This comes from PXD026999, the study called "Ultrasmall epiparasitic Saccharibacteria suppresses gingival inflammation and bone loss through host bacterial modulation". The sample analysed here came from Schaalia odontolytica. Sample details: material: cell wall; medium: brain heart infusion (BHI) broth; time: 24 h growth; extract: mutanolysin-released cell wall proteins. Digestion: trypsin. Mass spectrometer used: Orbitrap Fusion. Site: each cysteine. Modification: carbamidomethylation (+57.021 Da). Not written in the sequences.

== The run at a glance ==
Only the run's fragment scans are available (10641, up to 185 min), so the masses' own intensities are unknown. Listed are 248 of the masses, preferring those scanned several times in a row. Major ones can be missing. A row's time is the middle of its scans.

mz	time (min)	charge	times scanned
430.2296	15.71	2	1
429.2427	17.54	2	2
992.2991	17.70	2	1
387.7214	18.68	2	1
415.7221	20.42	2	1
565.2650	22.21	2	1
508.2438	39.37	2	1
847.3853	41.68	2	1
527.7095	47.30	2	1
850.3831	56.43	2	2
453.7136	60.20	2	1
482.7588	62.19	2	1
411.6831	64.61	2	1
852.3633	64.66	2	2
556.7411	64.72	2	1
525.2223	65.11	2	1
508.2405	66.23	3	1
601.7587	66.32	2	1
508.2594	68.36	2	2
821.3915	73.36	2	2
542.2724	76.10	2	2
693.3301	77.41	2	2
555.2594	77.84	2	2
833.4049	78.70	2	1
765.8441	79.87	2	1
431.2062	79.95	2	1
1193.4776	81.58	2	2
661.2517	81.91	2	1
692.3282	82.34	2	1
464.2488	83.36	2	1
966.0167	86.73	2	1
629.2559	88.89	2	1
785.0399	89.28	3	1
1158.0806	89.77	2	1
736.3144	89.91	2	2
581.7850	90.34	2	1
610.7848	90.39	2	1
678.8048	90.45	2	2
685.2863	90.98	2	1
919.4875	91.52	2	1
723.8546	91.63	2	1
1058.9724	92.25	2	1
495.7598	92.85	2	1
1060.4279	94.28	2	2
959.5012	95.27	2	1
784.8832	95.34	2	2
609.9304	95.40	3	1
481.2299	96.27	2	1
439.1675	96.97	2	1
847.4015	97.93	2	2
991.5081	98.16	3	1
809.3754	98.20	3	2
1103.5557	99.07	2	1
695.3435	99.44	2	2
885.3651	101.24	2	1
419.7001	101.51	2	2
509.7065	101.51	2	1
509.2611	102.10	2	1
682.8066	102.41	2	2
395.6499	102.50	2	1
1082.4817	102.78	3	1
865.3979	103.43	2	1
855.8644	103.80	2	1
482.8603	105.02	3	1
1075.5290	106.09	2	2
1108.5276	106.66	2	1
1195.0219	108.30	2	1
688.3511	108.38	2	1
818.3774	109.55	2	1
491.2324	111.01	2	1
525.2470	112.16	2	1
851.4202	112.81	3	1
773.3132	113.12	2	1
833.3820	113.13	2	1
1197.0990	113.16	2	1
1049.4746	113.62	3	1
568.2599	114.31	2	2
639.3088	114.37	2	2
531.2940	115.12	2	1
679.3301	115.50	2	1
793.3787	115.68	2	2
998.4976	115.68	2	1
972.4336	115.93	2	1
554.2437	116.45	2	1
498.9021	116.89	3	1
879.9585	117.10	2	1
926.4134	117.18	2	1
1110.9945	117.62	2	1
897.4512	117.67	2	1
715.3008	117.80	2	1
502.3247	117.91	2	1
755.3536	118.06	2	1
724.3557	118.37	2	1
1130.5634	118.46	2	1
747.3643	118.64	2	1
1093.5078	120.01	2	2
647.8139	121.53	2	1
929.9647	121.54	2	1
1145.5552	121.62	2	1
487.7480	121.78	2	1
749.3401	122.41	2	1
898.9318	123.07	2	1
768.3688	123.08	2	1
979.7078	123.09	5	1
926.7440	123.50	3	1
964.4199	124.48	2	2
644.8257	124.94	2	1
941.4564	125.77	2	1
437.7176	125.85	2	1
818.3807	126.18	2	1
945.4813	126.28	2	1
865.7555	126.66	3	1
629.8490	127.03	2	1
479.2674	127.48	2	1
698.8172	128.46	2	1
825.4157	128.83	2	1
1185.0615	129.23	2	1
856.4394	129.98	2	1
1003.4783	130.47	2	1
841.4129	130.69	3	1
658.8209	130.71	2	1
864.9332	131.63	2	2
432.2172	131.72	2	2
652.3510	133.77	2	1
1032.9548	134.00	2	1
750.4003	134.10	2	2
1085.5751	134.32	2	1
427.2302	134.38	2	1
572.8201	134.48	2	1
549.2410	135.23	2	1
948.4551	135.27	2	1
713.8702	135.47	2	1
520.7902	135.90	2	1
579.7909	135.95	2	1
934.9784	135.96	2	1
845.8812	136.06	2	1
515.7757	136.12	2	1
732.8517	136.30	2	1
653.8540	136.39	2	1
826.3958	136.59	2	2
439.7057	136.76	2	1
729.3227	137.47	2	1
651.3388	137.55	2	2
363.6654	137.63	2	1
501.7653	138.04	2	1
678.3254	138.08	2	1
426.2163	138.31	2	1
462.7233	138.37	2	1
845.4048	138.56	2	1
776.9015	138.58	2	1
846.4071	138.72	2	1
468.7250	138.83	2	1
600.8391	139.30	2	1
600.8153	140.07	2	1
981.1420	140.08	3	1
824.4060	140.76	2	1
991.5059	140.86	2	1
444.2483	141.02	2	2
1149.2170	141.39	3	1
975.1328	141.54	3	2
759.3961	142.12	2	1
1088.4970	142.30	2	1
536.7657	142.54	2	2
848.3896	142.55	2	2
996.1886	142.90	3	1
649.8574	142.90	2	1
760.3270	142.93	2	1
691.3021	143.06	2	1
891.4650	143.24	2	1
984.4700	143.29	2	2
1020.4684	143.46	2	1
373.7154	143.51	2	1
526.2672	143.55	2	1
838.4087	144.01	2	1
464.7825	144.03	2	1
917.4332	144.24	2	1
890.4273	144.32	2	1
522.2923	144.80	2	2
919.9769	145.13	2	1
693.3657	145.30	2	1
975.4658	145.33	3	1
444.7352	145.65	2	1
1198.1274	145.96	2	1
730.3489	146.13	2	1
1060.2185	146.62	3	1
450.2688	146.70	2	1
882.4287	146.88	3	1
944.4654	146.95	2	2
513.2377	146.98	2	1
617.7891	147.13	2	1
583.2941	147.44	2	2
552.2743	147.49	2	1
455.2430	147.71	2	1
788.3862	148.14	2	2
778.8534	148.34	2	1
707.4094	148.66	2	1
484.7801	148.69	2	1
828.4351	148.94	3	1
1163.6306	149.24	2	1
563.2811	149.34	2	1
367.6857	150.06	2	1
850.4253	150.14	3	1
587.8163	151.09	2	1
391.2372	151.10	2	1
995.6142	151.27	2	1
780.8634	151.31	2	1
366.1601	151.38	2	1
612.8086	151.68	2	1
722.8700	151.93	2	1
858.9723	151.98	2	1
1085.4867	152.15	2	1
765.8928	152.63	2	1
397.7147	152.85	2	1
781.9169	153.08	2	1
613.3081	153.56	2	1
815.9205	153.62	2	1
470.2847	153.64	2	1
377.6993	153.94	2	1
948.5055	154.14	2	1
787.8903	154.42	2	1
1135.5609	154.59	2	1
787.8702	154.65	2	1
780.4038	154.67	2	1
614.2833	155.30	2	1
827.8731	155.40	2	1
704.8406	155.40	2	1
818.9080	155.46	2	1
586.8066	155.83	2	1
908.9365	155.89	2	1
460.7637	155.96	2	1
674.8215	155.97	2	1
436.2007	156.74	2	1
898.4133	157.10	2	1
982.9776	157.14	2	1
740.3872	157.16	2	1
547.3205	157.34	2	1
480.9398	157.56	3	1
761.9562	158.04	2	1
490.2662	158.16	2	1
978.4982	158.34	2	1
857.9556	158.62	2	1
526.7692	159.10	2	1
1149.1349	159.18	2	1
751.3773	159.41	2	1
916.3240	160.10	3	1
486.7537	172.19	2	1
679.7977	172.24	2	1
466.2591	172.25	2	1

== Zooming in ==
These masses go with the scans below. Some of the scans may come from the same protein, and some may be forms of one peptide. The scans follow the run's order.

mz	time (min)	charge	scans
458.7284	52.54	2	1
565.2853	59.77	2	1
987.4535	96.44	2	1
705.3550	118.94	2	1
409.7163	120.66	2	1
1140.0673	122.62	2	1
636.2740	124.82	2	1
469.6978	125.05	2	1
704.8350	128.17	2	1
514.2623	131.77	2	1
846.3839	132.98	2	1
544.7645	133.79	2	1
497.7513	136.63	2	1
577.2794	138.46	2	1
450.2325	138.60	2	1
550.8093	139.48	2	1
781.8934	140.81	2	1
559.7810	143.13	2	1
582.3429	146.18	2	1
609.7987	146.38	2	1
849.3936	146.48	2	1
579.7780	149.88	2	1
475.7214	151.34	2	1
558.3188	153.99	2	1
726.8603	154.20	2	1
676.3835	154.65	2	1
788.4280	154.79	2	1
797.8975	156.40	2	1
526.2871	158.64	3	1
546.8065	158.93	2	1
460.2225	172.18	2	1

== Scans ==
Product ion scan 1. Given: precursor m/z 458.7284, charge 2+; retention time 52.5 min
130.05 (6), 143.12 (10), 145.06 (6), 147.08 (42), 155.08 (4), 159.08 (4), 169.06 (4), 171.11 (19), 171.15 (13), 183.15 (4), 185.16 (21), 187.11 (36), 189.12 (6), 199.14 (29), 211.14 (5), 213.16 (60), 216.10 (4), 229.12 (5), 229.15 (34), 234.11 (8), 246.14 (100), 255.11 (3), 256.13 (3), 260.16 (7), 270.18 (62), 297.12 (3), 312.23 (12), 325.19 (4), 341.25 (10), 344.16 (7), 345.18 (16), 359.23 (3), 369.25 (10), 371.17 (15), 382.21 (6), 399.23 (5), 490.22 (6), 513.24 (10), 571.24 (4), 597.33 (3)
Proposed peptide: GQAGIGAGASGA [leaning, 75%]
Peak annotations: {"147.08": "y2", "234.11": "y3", "490.22": "y7", "216.10": "y3-H2O", "344.16": "y5-H2O", "169.06": "b2-NH3", "297.12": "b4-NH3"}

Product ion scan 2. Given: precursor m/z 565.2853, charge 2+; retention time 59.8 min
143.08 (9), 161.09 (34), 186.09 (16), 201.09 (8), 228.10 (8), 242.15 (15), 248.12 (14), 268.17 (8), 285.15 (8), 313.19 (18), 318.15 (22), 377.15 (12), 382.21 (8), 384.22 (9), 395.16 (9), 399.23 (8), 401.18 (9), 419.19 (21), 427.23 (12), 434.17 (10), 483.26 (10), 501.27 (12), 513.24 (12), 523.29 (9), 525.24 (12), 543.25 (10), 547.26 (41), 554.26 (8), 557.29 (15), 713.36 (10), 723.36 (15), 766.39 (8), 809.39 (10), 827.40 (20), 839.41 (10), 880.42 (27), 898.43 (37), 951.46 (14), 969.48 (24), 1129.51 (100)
Proposed peptide: GQAGIGAGASGAAAA [fairly confident, 85%]
Peak annotations: {"161.09": "y2", "186.09": "b2", "427.23": "b5", "827.40": "b11", "898.43": "b12", "969.48": "b13", "143.08": "y2-H2O", "285.15": "y4-H2O", "809.39": "b11-H2O", "880.42": "b12-H2O", "951.46": "b13-H2O", "399.23": "a5", "242.15": "int(AGI)"}

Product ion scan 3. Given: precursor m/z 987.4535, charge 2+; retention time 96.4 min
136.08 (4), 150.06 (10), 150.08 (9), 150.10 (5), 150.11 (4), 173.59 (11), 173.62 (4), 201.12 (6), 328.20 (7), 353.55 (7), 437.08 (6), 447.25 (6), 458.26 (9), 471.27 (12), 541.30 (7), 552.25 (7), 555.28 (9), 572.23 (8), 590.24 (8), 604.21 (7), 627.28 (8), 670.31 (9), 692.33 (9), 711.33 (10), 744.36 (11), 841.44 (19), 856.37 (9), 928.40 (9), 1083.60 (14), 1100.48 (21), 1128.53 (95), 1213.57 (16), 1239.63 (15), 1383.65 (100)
Proposed peptide: ASSSEQPSAPTDASDAPAQR picked at isotope +1 [tentative, 60%]
Peak annotations: {"471.27": "y4", "744.36": "y7", "1128.53": "y11", "1383.65": "y14", "692.33": "y14^2", "590.24": "b6", "572.23": "b6-H2O"}

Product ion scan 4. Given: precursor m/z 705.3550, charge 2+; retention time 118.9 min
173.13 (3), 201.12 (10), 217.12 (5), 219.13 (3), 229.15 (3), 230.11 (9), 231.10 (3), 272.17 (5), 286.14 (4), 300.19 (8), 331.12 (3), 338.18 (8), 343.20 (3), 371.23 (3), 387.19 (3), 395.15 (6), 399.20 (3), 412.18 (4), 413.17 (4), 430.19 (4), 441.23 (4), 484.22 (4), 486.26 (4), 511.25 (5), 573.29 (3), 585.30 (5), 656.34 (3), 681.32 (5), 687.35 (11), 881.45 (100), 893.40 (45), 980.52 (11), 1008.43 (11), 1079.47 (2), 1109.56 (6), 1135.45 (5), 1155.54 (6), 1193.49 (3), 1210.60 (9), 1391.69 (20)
Proposed peptide: QATEVPQASPEPR [confident, 99%]
Peak annotations: {"272.17": "y2", "585.30": "y5", "656.34": "y6", "881.45": "y8", "441.23": "y8^2", "980.52": "y9", "1109.56": "y10", "1210.60": "y11", "430.19": "b4", "412.18": "b4-H2O", "413.17": "b4-NH3", "511.25": "b5-H2O", "231.10": "int(TE)"}

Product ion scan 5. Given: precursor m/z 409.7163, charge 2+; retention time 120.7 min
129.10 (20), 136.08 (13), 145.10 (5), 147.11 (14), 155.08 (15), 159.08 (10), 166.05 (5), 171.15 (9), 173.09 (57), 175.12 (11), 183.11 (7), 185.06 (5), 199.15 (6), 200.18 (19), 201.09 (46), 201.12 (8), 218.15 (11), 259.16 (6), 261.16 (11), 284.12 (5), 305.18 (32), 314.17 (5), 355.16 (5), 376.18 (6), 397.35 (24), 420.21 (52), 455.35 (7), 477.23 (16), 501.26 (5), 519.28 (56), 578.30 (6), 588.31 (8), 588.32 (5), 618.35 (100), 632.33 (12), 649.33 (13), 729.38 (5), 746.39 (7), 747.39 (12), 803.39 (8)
Proposed peptide: AEVVDSAK [confident, 99%]
Peak annotations: {"147.11": "y1", "218.15": "y2", "305.18": "y3", "420.21": "y4", "519.28": "y5", "618.35": "y6", "747.39": "y7", "201.09": "b2", "129.10": "y1-H2O", "201.12": "y2-NH3", "501.26": "y5-H2O", "729.38": "y7-H2O", "173.09": "a2", "159.08": "int(SA)", "171.15": "int(VV-CO)", "199.15": "int(VV)", "314.17": "int(VVD)"}

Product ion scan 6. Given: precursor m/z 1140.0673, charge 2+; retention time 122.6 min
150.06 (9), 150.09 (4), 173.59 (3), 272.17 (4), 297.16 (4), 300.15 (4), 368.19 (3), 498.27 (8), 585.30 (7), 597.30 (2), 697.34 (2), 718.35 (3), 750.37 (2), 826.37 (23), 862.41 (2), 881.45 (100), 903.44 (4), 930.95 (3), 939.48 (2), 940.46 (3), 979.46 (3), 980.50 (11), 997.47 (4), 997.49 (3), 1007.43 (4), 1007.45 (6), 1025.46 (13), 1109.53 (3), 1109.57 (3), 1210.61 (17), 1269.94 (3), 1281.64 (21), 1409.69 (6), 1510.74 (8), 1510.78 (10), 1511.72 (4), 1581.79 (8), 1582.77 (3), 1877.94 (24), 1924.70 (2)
Proposed peptide: VEATPAQATQATEVPQASPEPR picked at isotope +1 [confident, 99%]
Peak annotations: {"272.17": "y2", "498.27": "y4", "585.30": "y5", "881.45": "y8", "980.50": "y9", "1109.57": "y10", "1210.61": "y11", "1281.64": "y12", "1409.69": "y13", "1510.74": "y14", "1581.79": "y15", "939.48": "y18^2", "300.15": "b3", "697.34": "b7", "997.49": "b10", "1877.94": "b19", "597.30": "y11-NH3^2", "930.95": "y18-NH3^2", "750.37": "b8-H2O", "297.16": "int(PAQ)", "368.19": "int(PAQA)"}

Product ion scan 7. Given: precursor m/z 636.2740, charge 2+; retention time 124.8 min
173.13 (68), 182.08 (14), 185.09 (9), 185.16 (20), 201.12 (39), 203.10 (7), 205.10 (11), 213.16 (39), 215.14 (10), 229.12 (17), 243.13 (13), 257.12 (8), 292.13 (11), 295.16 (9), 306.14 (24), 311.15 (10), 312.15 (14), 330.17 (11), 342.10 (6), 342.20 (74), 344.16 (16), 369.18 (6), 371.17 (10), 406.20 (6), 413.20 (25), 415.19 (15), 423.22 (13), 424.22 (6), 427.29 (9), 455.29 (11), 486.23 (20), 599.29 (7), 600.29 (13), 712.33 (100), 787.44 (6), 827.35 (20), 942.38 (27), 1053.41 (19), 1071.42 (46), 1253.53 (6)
Proposed peptide: SLEDDPEAASTH [confident, 99%]
Peak annotations: {"257.12": "y2", "344.16": "y3", "415.19": "y4", "486.23": "y5", "712.33": "y7", "827.35": "y8", "942.38": "y9", "1071.42": "y10", "201.12": "b2", "330.17": "b3", "1053.41": "y10-H2O", "312.15": "b3-H2O", "173.13": "a2", "215.14": "int(LE-CO)", "243.13": "int(LE)", "369.18": "int(PEAA)"}

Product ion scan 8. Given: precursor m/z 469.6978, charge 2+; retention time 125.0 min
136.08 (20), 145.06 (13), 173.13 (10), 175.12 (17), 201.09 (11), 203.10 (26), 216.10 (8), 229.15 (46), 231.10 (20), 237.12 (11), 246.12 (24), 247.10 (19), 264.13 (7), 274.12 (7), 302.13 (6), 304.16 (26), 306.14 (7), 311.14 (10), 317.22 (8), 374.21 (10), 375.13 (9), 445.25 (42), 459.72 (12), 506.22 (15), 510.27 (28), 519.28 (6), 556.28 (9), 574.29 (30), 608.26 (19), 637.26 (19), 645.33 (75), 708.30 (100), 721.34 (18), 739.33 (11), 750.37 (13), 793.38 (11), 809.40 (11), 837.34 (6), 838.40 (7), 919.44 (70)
Proposed peptide: TEAMSDER [fairly confident, 95%]
Peak annotations: {"175.12": "y1", "304.16": "y2", "506.22": "y4", "637.26": "y5", "708.30": "y6", "837.34": "y7", "231.10": "b2", "302.13": "b3", "203.10": "a2"}

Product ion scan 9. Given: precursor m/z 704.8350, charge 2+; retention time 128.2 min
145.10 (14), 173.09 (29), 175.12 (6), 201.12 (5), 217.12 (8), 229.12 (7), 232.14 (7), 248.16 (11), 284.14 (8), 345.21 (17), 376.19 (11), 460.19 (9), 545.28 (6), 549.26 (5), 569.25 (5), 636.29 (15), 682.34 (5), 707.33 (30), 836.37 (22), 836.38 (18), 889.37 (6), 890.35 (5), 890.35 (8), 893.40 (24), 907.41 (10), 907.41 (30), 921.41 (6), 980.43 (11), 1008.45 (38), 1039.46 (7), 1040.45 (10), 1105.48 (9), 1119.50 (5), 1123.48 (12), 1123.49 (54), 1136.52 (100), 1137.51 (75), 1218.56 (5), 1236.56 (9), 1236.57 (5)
Proposed peptide: TAIDTAEASASTDR [leaning, 70%] / TALDTAEASASTDR [doubtful, 25%]
Leucine and isoleucine cannot be told apart here.
Peak annotations, assuming the first: {"175.12": "y1", "549.26": "y5", "636.29": "y6", "707.33": "y7", "836.38": "y8", "907.41": "y9", "1008.45": "y10", "1123.49": "y11", "1236.57": "y12", "173.09": "b2", "1105.48": "y11-H2O", "1218.56": "y12-H2O", "145.10": "a2"}

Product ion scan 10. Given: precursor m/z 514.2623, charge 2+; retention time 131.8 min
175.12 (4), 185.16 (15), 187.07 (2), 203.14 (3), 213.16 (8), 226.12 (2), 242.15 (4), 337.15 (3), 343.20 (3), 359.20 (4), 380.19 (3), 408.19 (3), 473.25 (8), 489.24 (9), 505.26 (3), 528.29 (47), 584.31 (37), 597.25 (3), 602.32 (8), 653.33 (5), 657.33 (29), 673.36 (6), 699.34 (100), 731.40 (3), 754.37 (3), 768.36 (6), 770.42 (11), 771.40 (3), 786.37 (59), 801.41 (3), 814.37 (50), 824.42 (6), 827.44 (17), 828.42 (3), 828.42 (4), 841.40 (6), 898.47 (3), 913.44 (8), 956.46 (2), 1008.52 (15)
Proposed peptide: AGLEEPQAGR [confident, 99%]
Peak annotations: {"175.12": "y1", "528.29": "y5", "657.33": "y6", "786.37": "y7", "242.15": "b3", "768.36": "y7-H2O", "505.26": "precursor-H2O^2"}

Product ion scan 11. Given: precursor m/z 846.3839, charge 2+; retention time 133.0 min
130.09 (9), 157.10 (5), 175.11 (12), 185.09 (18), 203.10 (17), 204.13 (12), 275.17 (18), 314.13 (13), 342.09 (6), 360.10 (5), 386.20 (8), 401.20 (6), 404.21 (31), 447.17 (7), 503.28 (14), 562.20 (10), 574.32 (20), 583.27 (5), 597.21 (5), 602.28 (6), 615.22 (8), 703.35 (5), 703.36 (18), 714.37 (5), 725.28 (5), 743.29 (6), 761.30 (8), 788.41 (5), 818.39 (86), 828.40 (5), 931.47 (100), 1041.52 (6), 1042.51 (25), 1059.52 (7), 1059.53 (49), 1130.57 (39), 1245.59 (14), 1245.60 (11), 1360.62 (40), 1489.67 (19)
Proposed peptide: TTEDDAQIDEAVEAGK [confident, 99%]
Peak annotations: {"204.13": "y2", "275.17": "y3", "404.21": "y4", "503.28": "y5", "574.32": "y6", "703.36": "y7", "818.39": "y8", "931.47": "y9", "1059.53": "y10", "1130.57": "y11", "1245.60": "y12", "1360.62": "y13", "1489.67": "y14", "203.10": "b2", "447.17": "b4", "562.20": "b5", "761.30": "b7", "130.09": "y1-NH3", "386.20": "y4-H2O", "1041.52": "y10-H2O", "1042.51": "y10-NH3", "185.09": "b2-H2O", "314.13": "b3-H2O", "615.22": "b6-H2O", "743.29": "b7-H2O", "175.11": "a2", "342.09": "int(EDD-H2O)", "360.10": "int(EDD)"}

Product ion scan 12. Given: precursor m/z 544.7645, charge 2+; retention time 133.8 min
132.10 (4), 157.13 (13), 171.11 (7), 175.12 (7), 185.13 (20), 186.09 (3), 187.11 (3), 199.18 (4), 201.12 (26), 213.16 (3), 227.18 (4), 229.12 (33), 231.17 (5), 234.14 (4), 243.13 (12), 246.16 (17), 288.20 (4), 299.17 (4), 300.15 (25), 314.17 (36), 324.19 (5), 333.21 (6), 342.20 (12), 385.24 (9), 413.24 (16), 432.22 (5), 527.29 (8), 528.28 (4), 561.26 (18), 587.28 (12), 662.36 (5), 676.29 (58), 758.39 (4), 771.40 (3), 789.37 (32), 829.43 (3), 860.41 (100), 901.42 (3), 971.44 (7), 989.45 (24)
Proposed peptide: VEAIDEADAR [confident, 99%]
Peak annotations: {"175.12": "y1", "246.16": "y2", "432.22": "y4", "561.26": "y5", "676.29": "y6", "789.37": "y7", "860.41": "y8", "989.45": "y9", "229.12": "b2", "300.15": "b3", "413.24": "b4", "971.44": "y9-H2O", "201.12": "a2", "385.24": "a4", "157.13": "int(AI-CO)", "185.13": "int(AI)", "314.17": "int(EAI)"}

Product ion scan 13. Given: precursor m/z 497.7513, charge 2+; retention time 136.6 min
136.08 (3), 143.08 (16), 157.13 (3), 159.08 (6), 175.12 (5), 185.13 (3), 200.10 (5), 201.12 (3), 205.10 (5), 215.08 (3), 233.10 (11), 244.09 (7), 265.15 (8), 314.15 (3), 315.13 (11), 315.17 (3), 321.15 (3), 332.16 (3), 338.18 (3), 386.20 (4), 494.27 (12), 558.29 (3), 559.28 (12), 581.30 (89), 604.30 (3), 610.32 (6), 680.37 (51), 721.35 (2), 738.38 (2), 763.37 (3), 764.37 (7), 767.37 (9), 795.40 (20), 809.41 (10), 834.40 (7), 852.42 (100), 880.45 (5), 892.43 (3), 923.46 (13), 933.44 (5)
Proposed peptide: AAGDVSGVYR [confident, 99%]
Peak annotations: {"175.12": "y1", "338.18": "y2", "494.27": "y4", "581.30": "y5", "680.37": "y6", "795.40": "y7", "852.42": "y8", "923.46": "y9", "143.08": "b2", "200.10": "b3", "315.13": "b4", "321.15": "y2-NH3", "834.40": "y8-H2O", "244.09": "int(AGD)", "136.08": "imm Y"}

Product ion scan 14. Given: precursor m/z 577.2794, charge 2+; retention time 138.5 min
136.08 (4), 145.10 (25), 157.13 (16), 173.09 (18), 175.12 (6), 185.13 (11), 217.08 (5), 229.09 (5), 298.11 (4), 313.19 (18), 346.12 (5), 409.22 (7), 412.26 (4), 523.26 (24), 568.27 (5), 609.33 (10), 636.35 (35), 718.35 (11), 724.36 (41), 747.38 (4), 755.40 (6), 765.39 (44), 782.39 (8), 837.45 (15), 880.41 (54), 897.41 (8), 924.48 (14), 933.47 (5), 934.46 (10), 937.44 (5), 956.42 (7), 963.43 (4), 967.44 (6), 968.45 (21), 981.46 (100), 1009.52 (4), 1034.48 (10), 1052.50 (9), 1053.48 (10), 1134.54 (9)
Proposed peptide: TATDELNYAR [confident, 99%]
Peak annotations: {"175.12": "y1", "409.22": "y3", "523.26": "y4", "636.35": "y5", "765.39": "y6", "880.41": "y7", "981.46": "y8", "1052.50": "y9", "173.09": "b2", "747.38": "y6-H2O", "145.10": "a2", "568.27": "precursor-H2O^2", "217.08": "int(TD)", "346.12": "int(TDE)", "136.08": "imm Y"}

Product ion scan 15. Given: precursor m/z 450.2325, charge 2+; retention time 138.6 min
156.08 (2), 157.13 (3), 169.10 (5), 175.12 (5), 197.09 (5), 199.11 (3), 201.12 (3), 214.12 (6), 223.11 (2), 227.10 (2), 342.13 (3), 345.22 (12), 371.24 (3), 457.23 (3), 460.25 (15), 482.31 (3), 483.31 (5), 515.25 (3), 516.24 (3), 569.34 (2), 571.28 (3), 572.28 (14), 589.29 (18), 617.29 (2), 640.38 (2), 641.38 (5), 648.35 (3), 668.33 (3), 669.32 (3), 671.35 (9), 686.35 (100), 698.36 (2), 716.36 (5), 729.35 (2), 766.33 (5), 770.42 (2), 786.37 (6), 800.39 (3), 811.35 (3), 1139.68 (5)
Proposed peptide: VNPEDLGR [confident, 99%]
Peak annotations: {"175.12": "y1", "345.22": "y3", "460.25": "y4", "589.29": "y5", "686.35": "y6", "800.39": "y7", "214.12": "b2", "669.32": "y6-NH3", "197.09": "b2-NH3", "199.11": "int(PE-CO)", "227.10": "int(PE)", "342.13": "int(PED)"}

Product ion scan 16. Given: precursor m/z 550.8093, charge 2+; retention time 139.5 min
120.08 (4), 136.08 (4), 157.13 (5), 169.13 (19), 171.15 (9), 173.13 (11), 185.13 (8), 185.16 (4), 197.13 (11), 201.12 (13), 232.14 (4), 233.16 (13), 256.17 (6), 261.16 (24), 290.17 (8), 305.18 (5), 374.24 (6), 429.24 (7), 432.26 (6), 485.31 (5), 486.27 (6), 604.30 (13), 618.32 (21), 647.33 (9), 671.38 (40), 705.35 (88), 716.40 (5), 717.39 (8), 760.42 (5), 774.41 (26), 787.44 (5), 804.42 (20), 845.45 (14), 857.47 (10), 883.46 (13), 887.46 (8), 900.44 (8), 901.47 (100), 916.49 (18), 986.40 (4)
Proposed peptide: LAAAGVTVADGR [confident, 99%]
Peak annotations: {"232.14": "y2", "618.32": "y6", "717.39": "y7", "774.41": "y8", "845.45": "y9", "916.49": "y10", "185.13": "b2", "256.17": "b3", "157.13": "a2"}

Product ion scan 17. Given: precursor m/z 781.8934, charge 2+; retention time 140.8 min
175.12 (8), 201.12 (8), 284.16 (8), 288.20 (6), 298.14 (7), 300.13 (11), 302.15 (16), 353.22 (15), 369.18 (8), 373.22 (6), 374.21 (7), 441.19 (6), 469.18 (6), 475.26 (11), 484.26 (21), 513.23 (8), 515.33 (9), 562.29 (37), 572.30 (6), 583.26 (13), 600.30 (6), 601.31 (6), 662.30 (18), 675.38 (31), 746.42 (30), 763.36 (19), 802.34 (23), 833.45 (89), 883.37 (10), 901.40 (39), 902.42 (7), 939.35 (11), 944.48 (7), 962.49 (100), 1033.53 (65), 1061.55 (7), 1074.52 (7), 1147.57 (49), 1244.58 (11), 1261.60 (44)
Proposed peptide: STLNNAESALSTAQR [confident, 99%]
Peak annotations: {"175.12": "y1", "374.21": "y3", "475.26": "y4", "562.29": "y5", "675.38": "y6", "746.42": "y7", "833.45": "y8", "962.49": "y9", "1033.53": "y10", "1147.57": "y11", "1261.60": "y12", "944.48": "y9-H2O", "1244.58": "y12-NH3", "284.16": "b3-H2O", "513.23": "b5-NH3", "201.12": "int(LS)", "300.13": "int(NNA)"}

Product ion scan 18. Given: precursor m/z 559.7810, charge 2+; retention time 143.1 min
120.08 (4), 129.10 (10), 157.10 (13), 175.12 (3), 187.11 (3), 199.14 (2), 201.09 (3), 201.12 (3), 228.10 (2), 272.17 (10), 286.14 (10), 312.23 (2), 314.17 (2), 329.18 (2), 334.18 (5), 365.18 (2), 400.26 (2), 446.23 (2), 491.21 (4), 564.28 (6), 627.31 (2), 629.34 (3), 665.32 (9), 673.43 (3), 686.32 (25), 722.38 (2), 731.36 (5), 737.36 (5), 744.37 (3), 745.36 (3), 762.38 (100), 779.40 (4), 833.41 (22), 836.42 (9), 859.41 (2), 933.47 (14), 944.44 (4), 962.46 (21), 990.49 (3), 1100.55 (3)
Proposed peptide: GVEAPTYEPR [confident, 99%]
Peak annotations: {"175.12": "y1", "272.17": "y2", "564.28": "y4", "665.32": "y5", "762.38": "y6", "833.41": "y7", "962.46": "y8", "157.10": "b2", "286.14": "b3", "944.44": "b9", "744.37": "y6-H2O", "129.10": "a2", "201.09": "int(EA)", "491.21": "int(PTYE)"}

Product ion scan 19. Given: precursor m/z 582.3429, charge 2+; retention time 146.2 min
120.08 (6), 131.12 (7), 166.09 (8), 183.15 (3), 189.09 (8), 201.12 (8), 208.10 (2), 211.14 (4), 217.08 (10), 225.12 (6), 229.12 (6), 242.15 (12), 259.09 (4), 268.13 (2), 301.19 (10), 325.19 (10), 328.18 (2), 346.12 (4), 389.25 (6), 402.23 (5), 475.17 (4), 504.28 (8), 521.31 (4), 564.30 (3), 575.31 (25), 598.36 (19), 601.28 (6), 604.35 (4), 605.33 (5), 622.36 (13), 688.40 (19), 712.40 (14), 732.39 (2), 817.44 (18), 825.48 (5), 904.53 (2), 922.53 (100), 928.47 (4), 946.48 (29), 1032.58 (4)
Proposed peptide: IQPLNPVTPGK [confident, 98%]
Peak annotations: {"301.19": "y3", "402.23": "y4", "598.36": "y6", "712.40": "y7", "825.48": "y8", "922.53": "y9", "242.15": "b2", "904.53": "y9-H2O", "1032.58": "y10-H2O", "225.12": "b2-NH3", "183.15": "int(PL-CO)", "201.12": "int(VT)", "211.14": "int(PL)", "325.19": "int(PLN)", "622.36": "int(PLNPVT)"}

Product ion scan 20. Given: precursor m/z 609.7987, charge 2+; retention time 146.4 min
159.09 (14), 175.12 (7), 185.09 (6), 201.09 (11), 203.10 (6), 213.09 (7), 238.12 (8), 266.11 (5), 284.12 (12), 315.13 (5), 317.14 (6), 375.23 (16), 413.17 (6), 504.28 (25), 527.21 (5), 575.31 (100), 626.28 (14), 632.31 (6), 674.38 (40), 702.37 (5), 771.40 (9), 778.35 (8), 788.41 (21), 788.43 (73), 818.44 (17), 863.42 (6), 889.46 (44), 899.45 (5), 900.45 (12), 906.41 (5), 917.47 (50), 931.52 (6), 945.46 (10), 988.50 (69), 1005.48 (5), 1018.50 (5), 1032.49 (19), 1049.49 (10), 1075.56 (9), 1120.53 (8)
Proposed peptide: ETAENVAESLR [fairly confident, 90%]
Peak annotations: {"175.12": "y1", "375.23": "y3", "504.28": "y4", "575.31": "y5", "674.38": "y6", "788.43": "y7", "917.47": "y8", "988.50": "y9", "771.40": "y7-NH3", "899.45": "y8-H2O", "900.45": "y8-NH3", "213.09": "b2-H2O", "284.12": "b3-H2O", "413.17": "b4-H2O", "527.21": "b5-H2O", "626.28": "b6-H2O", "203.10": "a2", "201.09": "int(AE)", "315.13": "int(AEN)"}

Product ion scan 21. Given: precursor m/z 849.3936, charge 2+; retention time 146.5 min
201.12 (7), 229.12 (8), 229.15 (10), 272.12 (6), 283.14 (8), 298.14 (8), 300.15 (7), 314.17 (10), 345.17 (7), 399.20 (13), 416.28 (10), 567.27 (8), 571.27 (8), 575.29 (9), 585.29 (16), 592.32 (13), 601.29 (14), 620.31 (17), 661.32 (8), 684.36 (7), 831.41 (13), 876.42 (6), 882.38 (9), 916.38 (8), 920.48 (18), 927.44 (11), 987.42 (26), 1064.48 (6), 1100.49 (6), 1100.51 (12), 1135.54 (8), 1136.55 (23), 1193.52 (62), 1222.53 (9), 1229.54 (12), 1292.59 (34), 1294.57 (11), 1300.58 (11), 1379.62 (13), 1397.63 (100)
Proposed peptide: AGATPAEIAEQHGMEVS [fairly confident, 90%]
Peak annotations: {"916.38": "y8", "987.42": "y9", "1100.51": "y10", "1229.54": "y11", "1300.58": "y12", "1397.63": "y13", "1379.62": "y13-H2O", "283.14": "b4-H2O", "298.14": "int(PAE)", "314.17": "int(AEI)"}

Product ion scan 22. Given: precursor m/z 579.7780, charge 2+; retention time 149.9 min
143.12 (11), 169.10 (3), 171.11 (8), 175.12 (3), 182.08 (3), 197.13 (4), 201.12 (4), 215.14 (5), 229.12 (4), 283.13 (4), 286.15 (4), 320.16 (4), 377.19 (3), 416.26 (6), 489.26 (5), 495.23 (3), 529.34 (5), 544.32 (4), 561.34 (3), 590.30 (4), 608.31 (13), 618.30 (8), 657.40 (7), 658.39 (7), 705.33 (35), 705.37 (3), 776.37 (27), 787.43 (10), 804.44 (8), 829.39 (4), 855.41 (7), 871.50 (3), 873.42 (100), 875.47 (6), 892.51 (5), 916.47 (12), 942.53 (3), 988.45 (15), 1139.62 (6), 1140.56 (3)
Proposed peptide: GLDPASEQWR [confident, 99%]
Peak annotations: {"175.12": "y1", "489.26": "y3", "618.30": "y4", "705.33": "y5", "776.37": "y6", "873.42": "y7", "988.45": "y8", "171.11": "b2", "855.41": "y7-H2O", "143.12": "a2", "169.10": "int(PA)", "201.12": "int(LD-CO)", "229.12": "int(LD)"}

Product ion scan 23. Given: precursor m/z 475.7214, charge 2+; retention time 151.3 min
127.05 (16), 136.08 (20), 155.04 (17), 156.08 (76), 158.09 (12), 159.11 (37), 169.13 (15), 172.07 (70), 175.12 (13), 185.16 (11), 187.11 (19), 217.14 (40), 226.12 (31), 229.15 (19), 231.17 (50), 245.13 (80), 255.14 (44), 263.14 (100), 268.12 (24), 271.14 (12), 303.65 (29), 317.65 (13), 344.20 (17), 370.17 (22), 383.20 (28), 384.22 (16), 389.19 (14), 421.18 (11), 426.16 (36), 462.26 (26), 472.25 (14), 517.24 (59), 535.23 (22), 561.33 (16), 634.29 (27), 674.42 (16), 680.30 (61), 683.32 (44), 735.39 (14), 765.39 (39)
Proposed peptide: GNVYFDVH [confident, 99%]
Peak annotations: {"156.08": "y1", "255.14": "y2", "370.17": "y3", "517.24": "y4", "680.30": "y5", "172.07": "b2", "271.14": "b3", "155.04": "b2-NH3", "426.16": "int(YFD)", "136.08": "imm Y"}

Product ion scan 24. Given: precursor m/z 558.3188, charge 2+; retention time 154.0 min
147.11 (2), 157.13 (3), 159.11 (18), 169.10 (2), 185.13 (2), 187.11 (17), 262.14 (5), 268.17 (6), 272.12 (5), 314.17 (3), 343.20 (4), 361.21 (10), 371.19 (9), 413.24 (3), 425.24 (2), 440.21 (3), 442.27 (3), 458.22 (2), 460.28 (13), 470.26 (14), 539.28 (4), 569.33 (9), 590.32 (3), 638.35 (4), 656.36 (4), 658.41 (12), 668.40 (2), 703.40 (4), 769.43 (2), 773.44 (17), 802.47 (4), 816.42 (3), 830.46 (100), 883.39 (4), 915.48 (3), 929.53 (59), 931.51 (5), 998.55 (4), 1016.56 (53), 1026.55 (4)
Proposed peptide: VSVGDVVVVDK [confident, 99%]
Peak annotations: {"147.11": "y1", "262.14": "y2", "361.21": "y3", "460.28": "y4", "658.41": "y6", "773.44": "y7", "830.46": "y8", "929.53": "y9", "1016.56": "y10", "187.11": "b2", "343.20": "b4", "458.22": "b5", "656.36": "b7", "442.27": "y4-H2O", "998.55": "y10-H2O", "169.10": "b2-H2O", "268.17": "b3-H2O", "440.21": "b5-H2O", "539.28": "b6-H2O", "638.35": "b7-H2O", "159.11": "a2", "272.12": "int(VGD)", "314.17": "int(DVV)", "371.19": "int(VGDV)", "413.24": "int(DVVV)"}

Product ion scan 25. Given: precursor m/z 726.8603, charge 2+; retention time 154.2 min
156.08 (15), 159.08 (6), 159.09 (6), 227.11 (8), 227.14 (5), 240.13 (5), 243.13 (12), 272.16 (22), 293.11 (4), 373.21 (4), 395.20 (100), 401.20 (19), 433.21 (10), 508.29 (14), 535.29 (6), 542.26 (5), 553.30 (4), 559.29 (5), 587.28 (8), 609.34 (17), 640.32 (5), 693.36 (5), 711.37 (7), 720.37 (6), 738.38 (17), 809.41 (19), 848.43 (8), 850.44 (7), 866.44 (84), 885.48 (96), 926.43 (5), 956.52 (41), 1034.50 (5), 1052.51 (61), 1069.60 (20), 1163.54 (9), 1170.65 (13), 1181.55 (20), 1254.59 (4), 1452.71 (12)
Proposed peptide: SAIEWGAETLPAAH [confident, 99%]
Peak annotations: {"156.08": "y1", "227.11": "y2", "395.20": "y4", "508.29": "y5", "609.34": "y6", "738.38": "y7", "809.41": "y8", "866.44": "y9", "1052.51": "y10", "1181.55": "y11", "159.08": "b2", "272.16": "b3", "401.20": "b4", "587.28": "b5", "720.37": "y7-H2O", "848.43": "y9-H2O", "1034.50": "y10-H2O", "1163.54": "y11-H2O", "373.21": "a4", "559.29": "a5", "1452.71": "precursor", "240.13": "int(PAA)", "243.13": "int(IE)", "159.09": "imm W"}

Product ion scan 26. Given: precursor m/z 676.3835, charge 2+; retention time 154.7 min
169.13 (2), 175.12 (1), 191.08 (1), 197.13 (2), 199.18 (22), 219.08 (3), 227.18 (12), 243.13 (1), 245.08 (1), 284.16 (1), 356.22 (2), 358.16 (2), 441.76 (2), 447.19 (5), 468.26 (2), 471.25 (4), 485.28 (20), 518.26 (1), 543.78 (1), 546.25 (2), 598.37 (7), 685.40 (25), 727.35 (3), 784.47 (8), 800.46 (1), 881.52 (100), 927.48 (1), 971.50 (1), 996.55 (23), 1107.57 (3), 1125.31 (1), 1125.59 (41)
Proposed peptide: LIEDPVSLPAAAR [confident, 99%]
Peak annotations: {"175.12": "y1", "485.28": "y5", "598.37": "y6", "685.40": "y7", "784.47": "y8", "881.52": "y9", "996.55": "y10", "1125.59": "y11", "227.18": "b2", "356.22": "b3", "471.25": "b4", "468.26": "y5-NH3", "1107.57": "y11-H2O", "199.18": "a2", "169.13": "int(PV-CO)", "197.13": "int(PV)", "243.13": "int(IE)", "245.08": "int(ED)", "284.16": "int(PVS)", "358.16": "int(IED)"}

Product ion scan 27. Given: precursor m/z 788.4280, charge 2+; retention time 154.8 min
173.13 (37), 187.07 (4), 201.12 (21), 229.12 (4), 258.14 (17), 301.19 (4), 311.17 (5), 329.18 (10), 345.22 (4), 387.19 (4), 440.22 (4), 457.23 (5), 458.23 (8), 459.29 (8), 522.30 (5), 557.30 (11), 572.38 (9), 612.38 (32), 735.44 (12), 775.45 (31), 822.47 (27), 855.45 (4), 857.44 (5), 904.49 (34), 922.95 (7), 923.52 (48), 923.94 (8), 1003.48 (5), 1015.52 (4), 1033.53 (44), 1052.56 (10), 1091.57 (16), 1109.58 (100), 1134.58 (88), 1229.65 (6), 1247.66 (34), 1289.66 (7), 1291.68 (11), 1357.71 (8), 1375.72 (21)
Proposed peptide: SIGALTEEYPAVAVR [fairly confident, 90%]
Peak annotations: {"345.22": "y3", "612.38": "y6", "775.45": "y7", "904.49": "y8", "1033.53": "y9", "1134.58": "y10", "1247.66": "y11", "1375.72": "y13", "201.12": "b2", "258.14": "b3", "329.18": "b4", "1015.52": "y9-H2O", "1229.65": "y11-H2O", "1357.71": "y13-H2O", "311.17": "b4-H2O", "173.13": "a2", "301.19": "a4"}

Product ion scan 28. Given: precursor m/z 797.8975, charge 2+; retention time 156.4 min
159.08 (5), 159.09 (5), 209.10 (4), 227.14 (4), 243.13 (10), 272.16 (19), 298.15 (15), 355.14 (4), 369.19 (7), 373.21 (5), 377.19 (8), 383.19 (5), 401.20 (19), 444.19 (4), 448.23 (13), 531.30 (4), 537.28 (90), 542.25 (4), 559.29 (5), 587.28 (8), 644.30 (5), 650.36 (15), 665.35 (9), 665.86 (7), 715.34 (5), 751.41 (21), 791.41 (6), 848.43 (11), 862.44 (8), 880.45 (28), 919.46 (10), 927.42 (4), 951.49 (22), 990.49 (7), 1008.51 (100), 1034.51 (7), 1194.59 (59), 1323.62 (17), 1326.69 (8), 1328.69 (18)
Against scan 25, the neutral mass is about 142.07 Da heavier. Shared peaks include scan 25's b2, b3, b4 and b5. Moved by the same mass: scan 25's y1 to 298.15 (y3 here), y2 to 369.19 (y4 here), y4 to 537.28 (y6 here), y5 to 650.36 (y7 here), y6 to 751.41 (y8 here).
Proposed peptide: SAIEWGAETLPAAHAA [confident, 99%]
Peak annotations: {"298.15": "y3", "369.19": "y4", "537.28": "y6", "650.36": "y7", "751.41": "y8", "880.45": "y9", "951.49": "y10", "1008.51": "y11", "1194.59": "y12", "1323.62": "y13", "159.08": "b2", "272.16": "b3", "401.20": "b4", "587.28": "b5", "644.30": "b6", "715.34": "b7", "862.44": "y9-H2O", "990.49": "y11-H2O", "383.19": "b4-H2O", "927.42": "b9-H2O", "373.21": "a4", "559.29": "a5", "209.10": "int(AH)", "243.13": "int(IE)", "377.19": "int(PAAH)", "444.19": "int(EWGA)", "448.23": "int(PAAHA)", "159.09": "imm W"}

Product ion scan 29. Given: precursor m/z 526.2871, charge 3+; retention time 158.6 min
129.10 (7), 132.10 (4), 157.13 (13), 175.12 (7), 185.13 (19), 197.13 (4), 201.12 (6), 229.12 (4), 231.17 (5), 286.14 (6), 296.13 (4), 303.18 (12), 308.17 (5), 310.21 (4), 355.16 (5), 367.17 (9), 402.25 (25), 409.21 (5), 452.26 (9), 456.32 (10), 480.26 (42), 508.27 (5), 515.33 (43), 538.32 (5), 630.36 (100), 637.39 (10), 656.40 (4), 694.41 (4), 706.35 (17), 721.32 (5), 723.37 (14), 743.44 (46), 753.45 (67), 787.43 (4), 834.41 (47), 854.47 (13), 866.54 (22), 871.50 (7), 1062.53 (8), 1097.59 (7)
Proposed peptide: ATGHIPEQLDLVQR [confident, 99%]
Peak annotations: {"175.12": "y1", "303.18": "y2", "402.25": "y3", "515.33": "y4", "630.36": "y5", "743.44": "y6", "871.50": "y7", "1097.59": "y9", "367.17": "b4", "480.26": "b5", "706.35": "b7", "834.41": "b8", "1062.53": "b10", "854.47": "y7-NH3", "452.26": "a5", "201.12": "int(LD-CO)", "229.12": "int(LD)", "296.13": "int(TGH)", "308.17": "int(GHI)", "355.16": "int(PEQ)"}

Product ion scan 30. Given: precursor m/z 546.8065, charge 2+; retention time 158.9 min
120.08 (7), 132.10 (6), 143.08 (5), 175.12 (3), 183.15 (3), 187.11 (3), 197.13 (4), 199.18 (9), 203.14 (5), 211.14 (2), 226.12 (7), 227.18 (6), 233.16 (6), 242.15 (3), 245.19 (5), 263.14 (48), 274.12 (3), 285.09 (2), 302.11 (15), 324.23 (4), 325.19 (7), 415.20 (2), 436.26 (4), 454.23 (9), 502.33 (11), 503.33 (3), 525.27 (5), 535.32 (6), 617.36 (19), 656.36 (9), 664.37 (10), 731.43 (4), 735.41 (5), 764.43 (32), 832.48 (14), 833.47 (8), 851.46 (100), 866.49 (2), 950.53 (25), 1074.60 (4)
Proposed peptide: AAVSFDTLIR [confident, 99%]
Peak annotations: {"175.12": "y1", "502.33": "y4", "617.36": "y5", "764.43": "y6", "851.46": "y7", "950.53": "y8", "143.08": "b2", "242.15": "b3", "187.11": "int(VS)", "199.18": "int(LI-CO)", "227.18": "int(LI)", "120.08": "imm F"}

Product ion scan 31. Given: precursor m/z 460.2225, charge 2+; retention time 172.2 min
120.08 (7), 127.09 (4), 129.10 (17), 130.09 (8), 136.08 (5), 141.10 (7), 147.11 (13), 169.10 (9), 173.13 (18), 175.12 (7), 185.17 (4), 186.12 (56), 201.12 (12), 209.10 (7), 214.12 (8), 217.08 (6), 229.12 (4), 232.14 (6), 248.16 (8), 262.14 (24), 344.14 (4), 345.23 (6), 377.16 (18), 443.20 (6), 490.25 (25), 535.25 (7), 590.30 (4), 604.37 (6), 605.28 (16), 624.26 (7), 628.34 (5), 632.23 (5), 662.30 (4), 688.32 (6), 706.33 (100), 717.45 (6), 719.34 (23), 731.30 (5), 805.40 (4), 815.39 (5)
Proposed peptide: NVTDIDDK [confident, 99%]
Peak annotations: {"147.11": "y1", "262.14": "y2", "377.16": "y3", "490.25": "y4", "605.28": "y5", "706.33": "y6", "805.40": "y7", "214.12": "b2", "129.10": "y1-H2O", "130.09": "y1-NH3", "688.32": "y6-H2O", "186.12": "a2", "173.13": "int(VT-CO)", "201.12": "int(VT)", "217.08": "int(TD)", "229.12": "int(DI)", "344.14": "int(DID)"}

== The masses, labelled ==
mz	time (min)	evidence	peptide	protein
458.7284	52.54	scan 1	GQAGIGAGASGA (uncertain)	cysS, if the peptide is right
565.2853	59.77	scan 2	GQAGIGAGASGAAAA	cysS
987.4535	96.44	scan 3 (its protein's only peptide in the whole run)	ASSSEQPSAPTDASDAPAQR picked at isotope +1 (uncertain)	Long-chain fatty acid--CoA ligase (A0A0V8RRI6), if the peptide is right (rests on one peptide)
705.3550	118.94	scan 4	QATEVPQASPEPR	ABC transporter domain-containing protein (A0A0V8RYG8)
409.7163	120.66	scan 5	AEVVDSAK	rplU
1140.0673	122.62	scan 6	VEATPAQATQATEVPQASPEPR picked at isotope +1	ABC transporter domain-containing protein (A0A0V8RYG8)
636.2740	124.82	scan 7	SLEDDPEAASTH	TPM domain-containing protein (A0A0V8RY64)
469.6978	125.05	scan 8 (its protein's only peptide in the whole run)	TEAMSDER	tsaE (rests on one peptide)
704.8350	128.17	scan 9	TAIDTAEASASTDR (I or L uncertain)	TPM domain-containing protein (A0A0V8RY64)
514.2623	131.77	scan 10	AGLEEPQAGR	ABC transporter domain-containing protein (A0A0V8RYG8)
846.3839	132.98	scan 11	TTEDDAQIDEAVEAGK	cysS
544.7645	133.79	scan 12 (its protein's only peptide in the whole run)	VEAIDEADAR	purS (rests on one peptide)
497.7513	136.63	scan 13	AAGDVSGVYR	cysS
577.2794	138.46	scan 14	TATDELNYAR	TPM domain-containing protein (A0A0V8RY64)
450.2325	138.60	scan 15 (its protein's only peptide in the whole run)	VNPEDLGR	khpA (rests on one peptide)
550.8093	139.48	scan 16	LAAAGVTVADGR	cysS
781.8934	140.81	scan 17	STLNNAESALSTAQR	TPM domain-containing protein (A0A0V8RY64)
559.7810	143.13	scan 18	GVEAPTYEPR	cysS
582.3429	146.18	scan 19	IQPLNPVTPGK	cysS
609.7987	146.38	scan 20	ETAENVAESLR	ssb
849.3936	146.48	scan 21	AGATPAEIAEQHGMEVS	DUF3071 domain-containing protein (A0A0V8RR01)
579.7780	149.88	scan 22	GLDPASEQWR	cysS
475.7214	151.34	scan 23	GNVYFDVH	cysS
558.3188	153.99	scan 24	VSVGDVVVVDK	rplU
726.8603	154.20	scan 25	SAIEWGAETLPAAH	cysS
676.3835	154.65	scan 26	LIEDPVSLPAAAR	ABC transporter domain-containing protein (A0A0V8RYG8)
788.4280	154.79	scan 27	SIGALTEEYPAVAVR	cysS
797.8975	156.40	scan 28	SAIEWGAETLPAAHAA	cysS
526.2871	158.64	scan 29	ATGHIPEQLDLVQR	cysS
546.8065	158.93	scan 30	AAVSFDTLIR	cysS
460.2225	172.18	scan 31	NVTDIDDK	cysS

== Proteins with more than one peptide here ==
- Scans 2, 11, 13, 16, 18, 19, 22, 23, 25, 27, 28, 29, 30 and 31: 14 peptides of Cysteine--tRNA ligase (cysS, A0A0V8RZS3). These scans cover residues 12-22, 43-52, 66-73, 104-127, 140-147, 165-180, 283-297, 307-322, 385-394, 407-431 and 466-477 of its 485 residues. Scan 1 may belong here too.
- Scans 4, 6, 10 and 26: 4 peptides of ABC transporter domain-containing protein (APY09_01800, A0A0V8RYG8). These scans cover residues 244-253, 350-362 and 493-514 of its 559 residues.
- Scans 5 and 24: 2 peptides of Large ribosomal subunit protein bL21 (rplU, A0A6N2U265). These scans cover residues 19-29 and 65-72 of its 106 residues.
- Scans 7, 9, 14 and 17: 4 peptides of TPM domain-containing protein (APY09_01230, A0A0V8RY64). These scans cover residues 262-271, 403-416 and 568-594 of its 698 residues.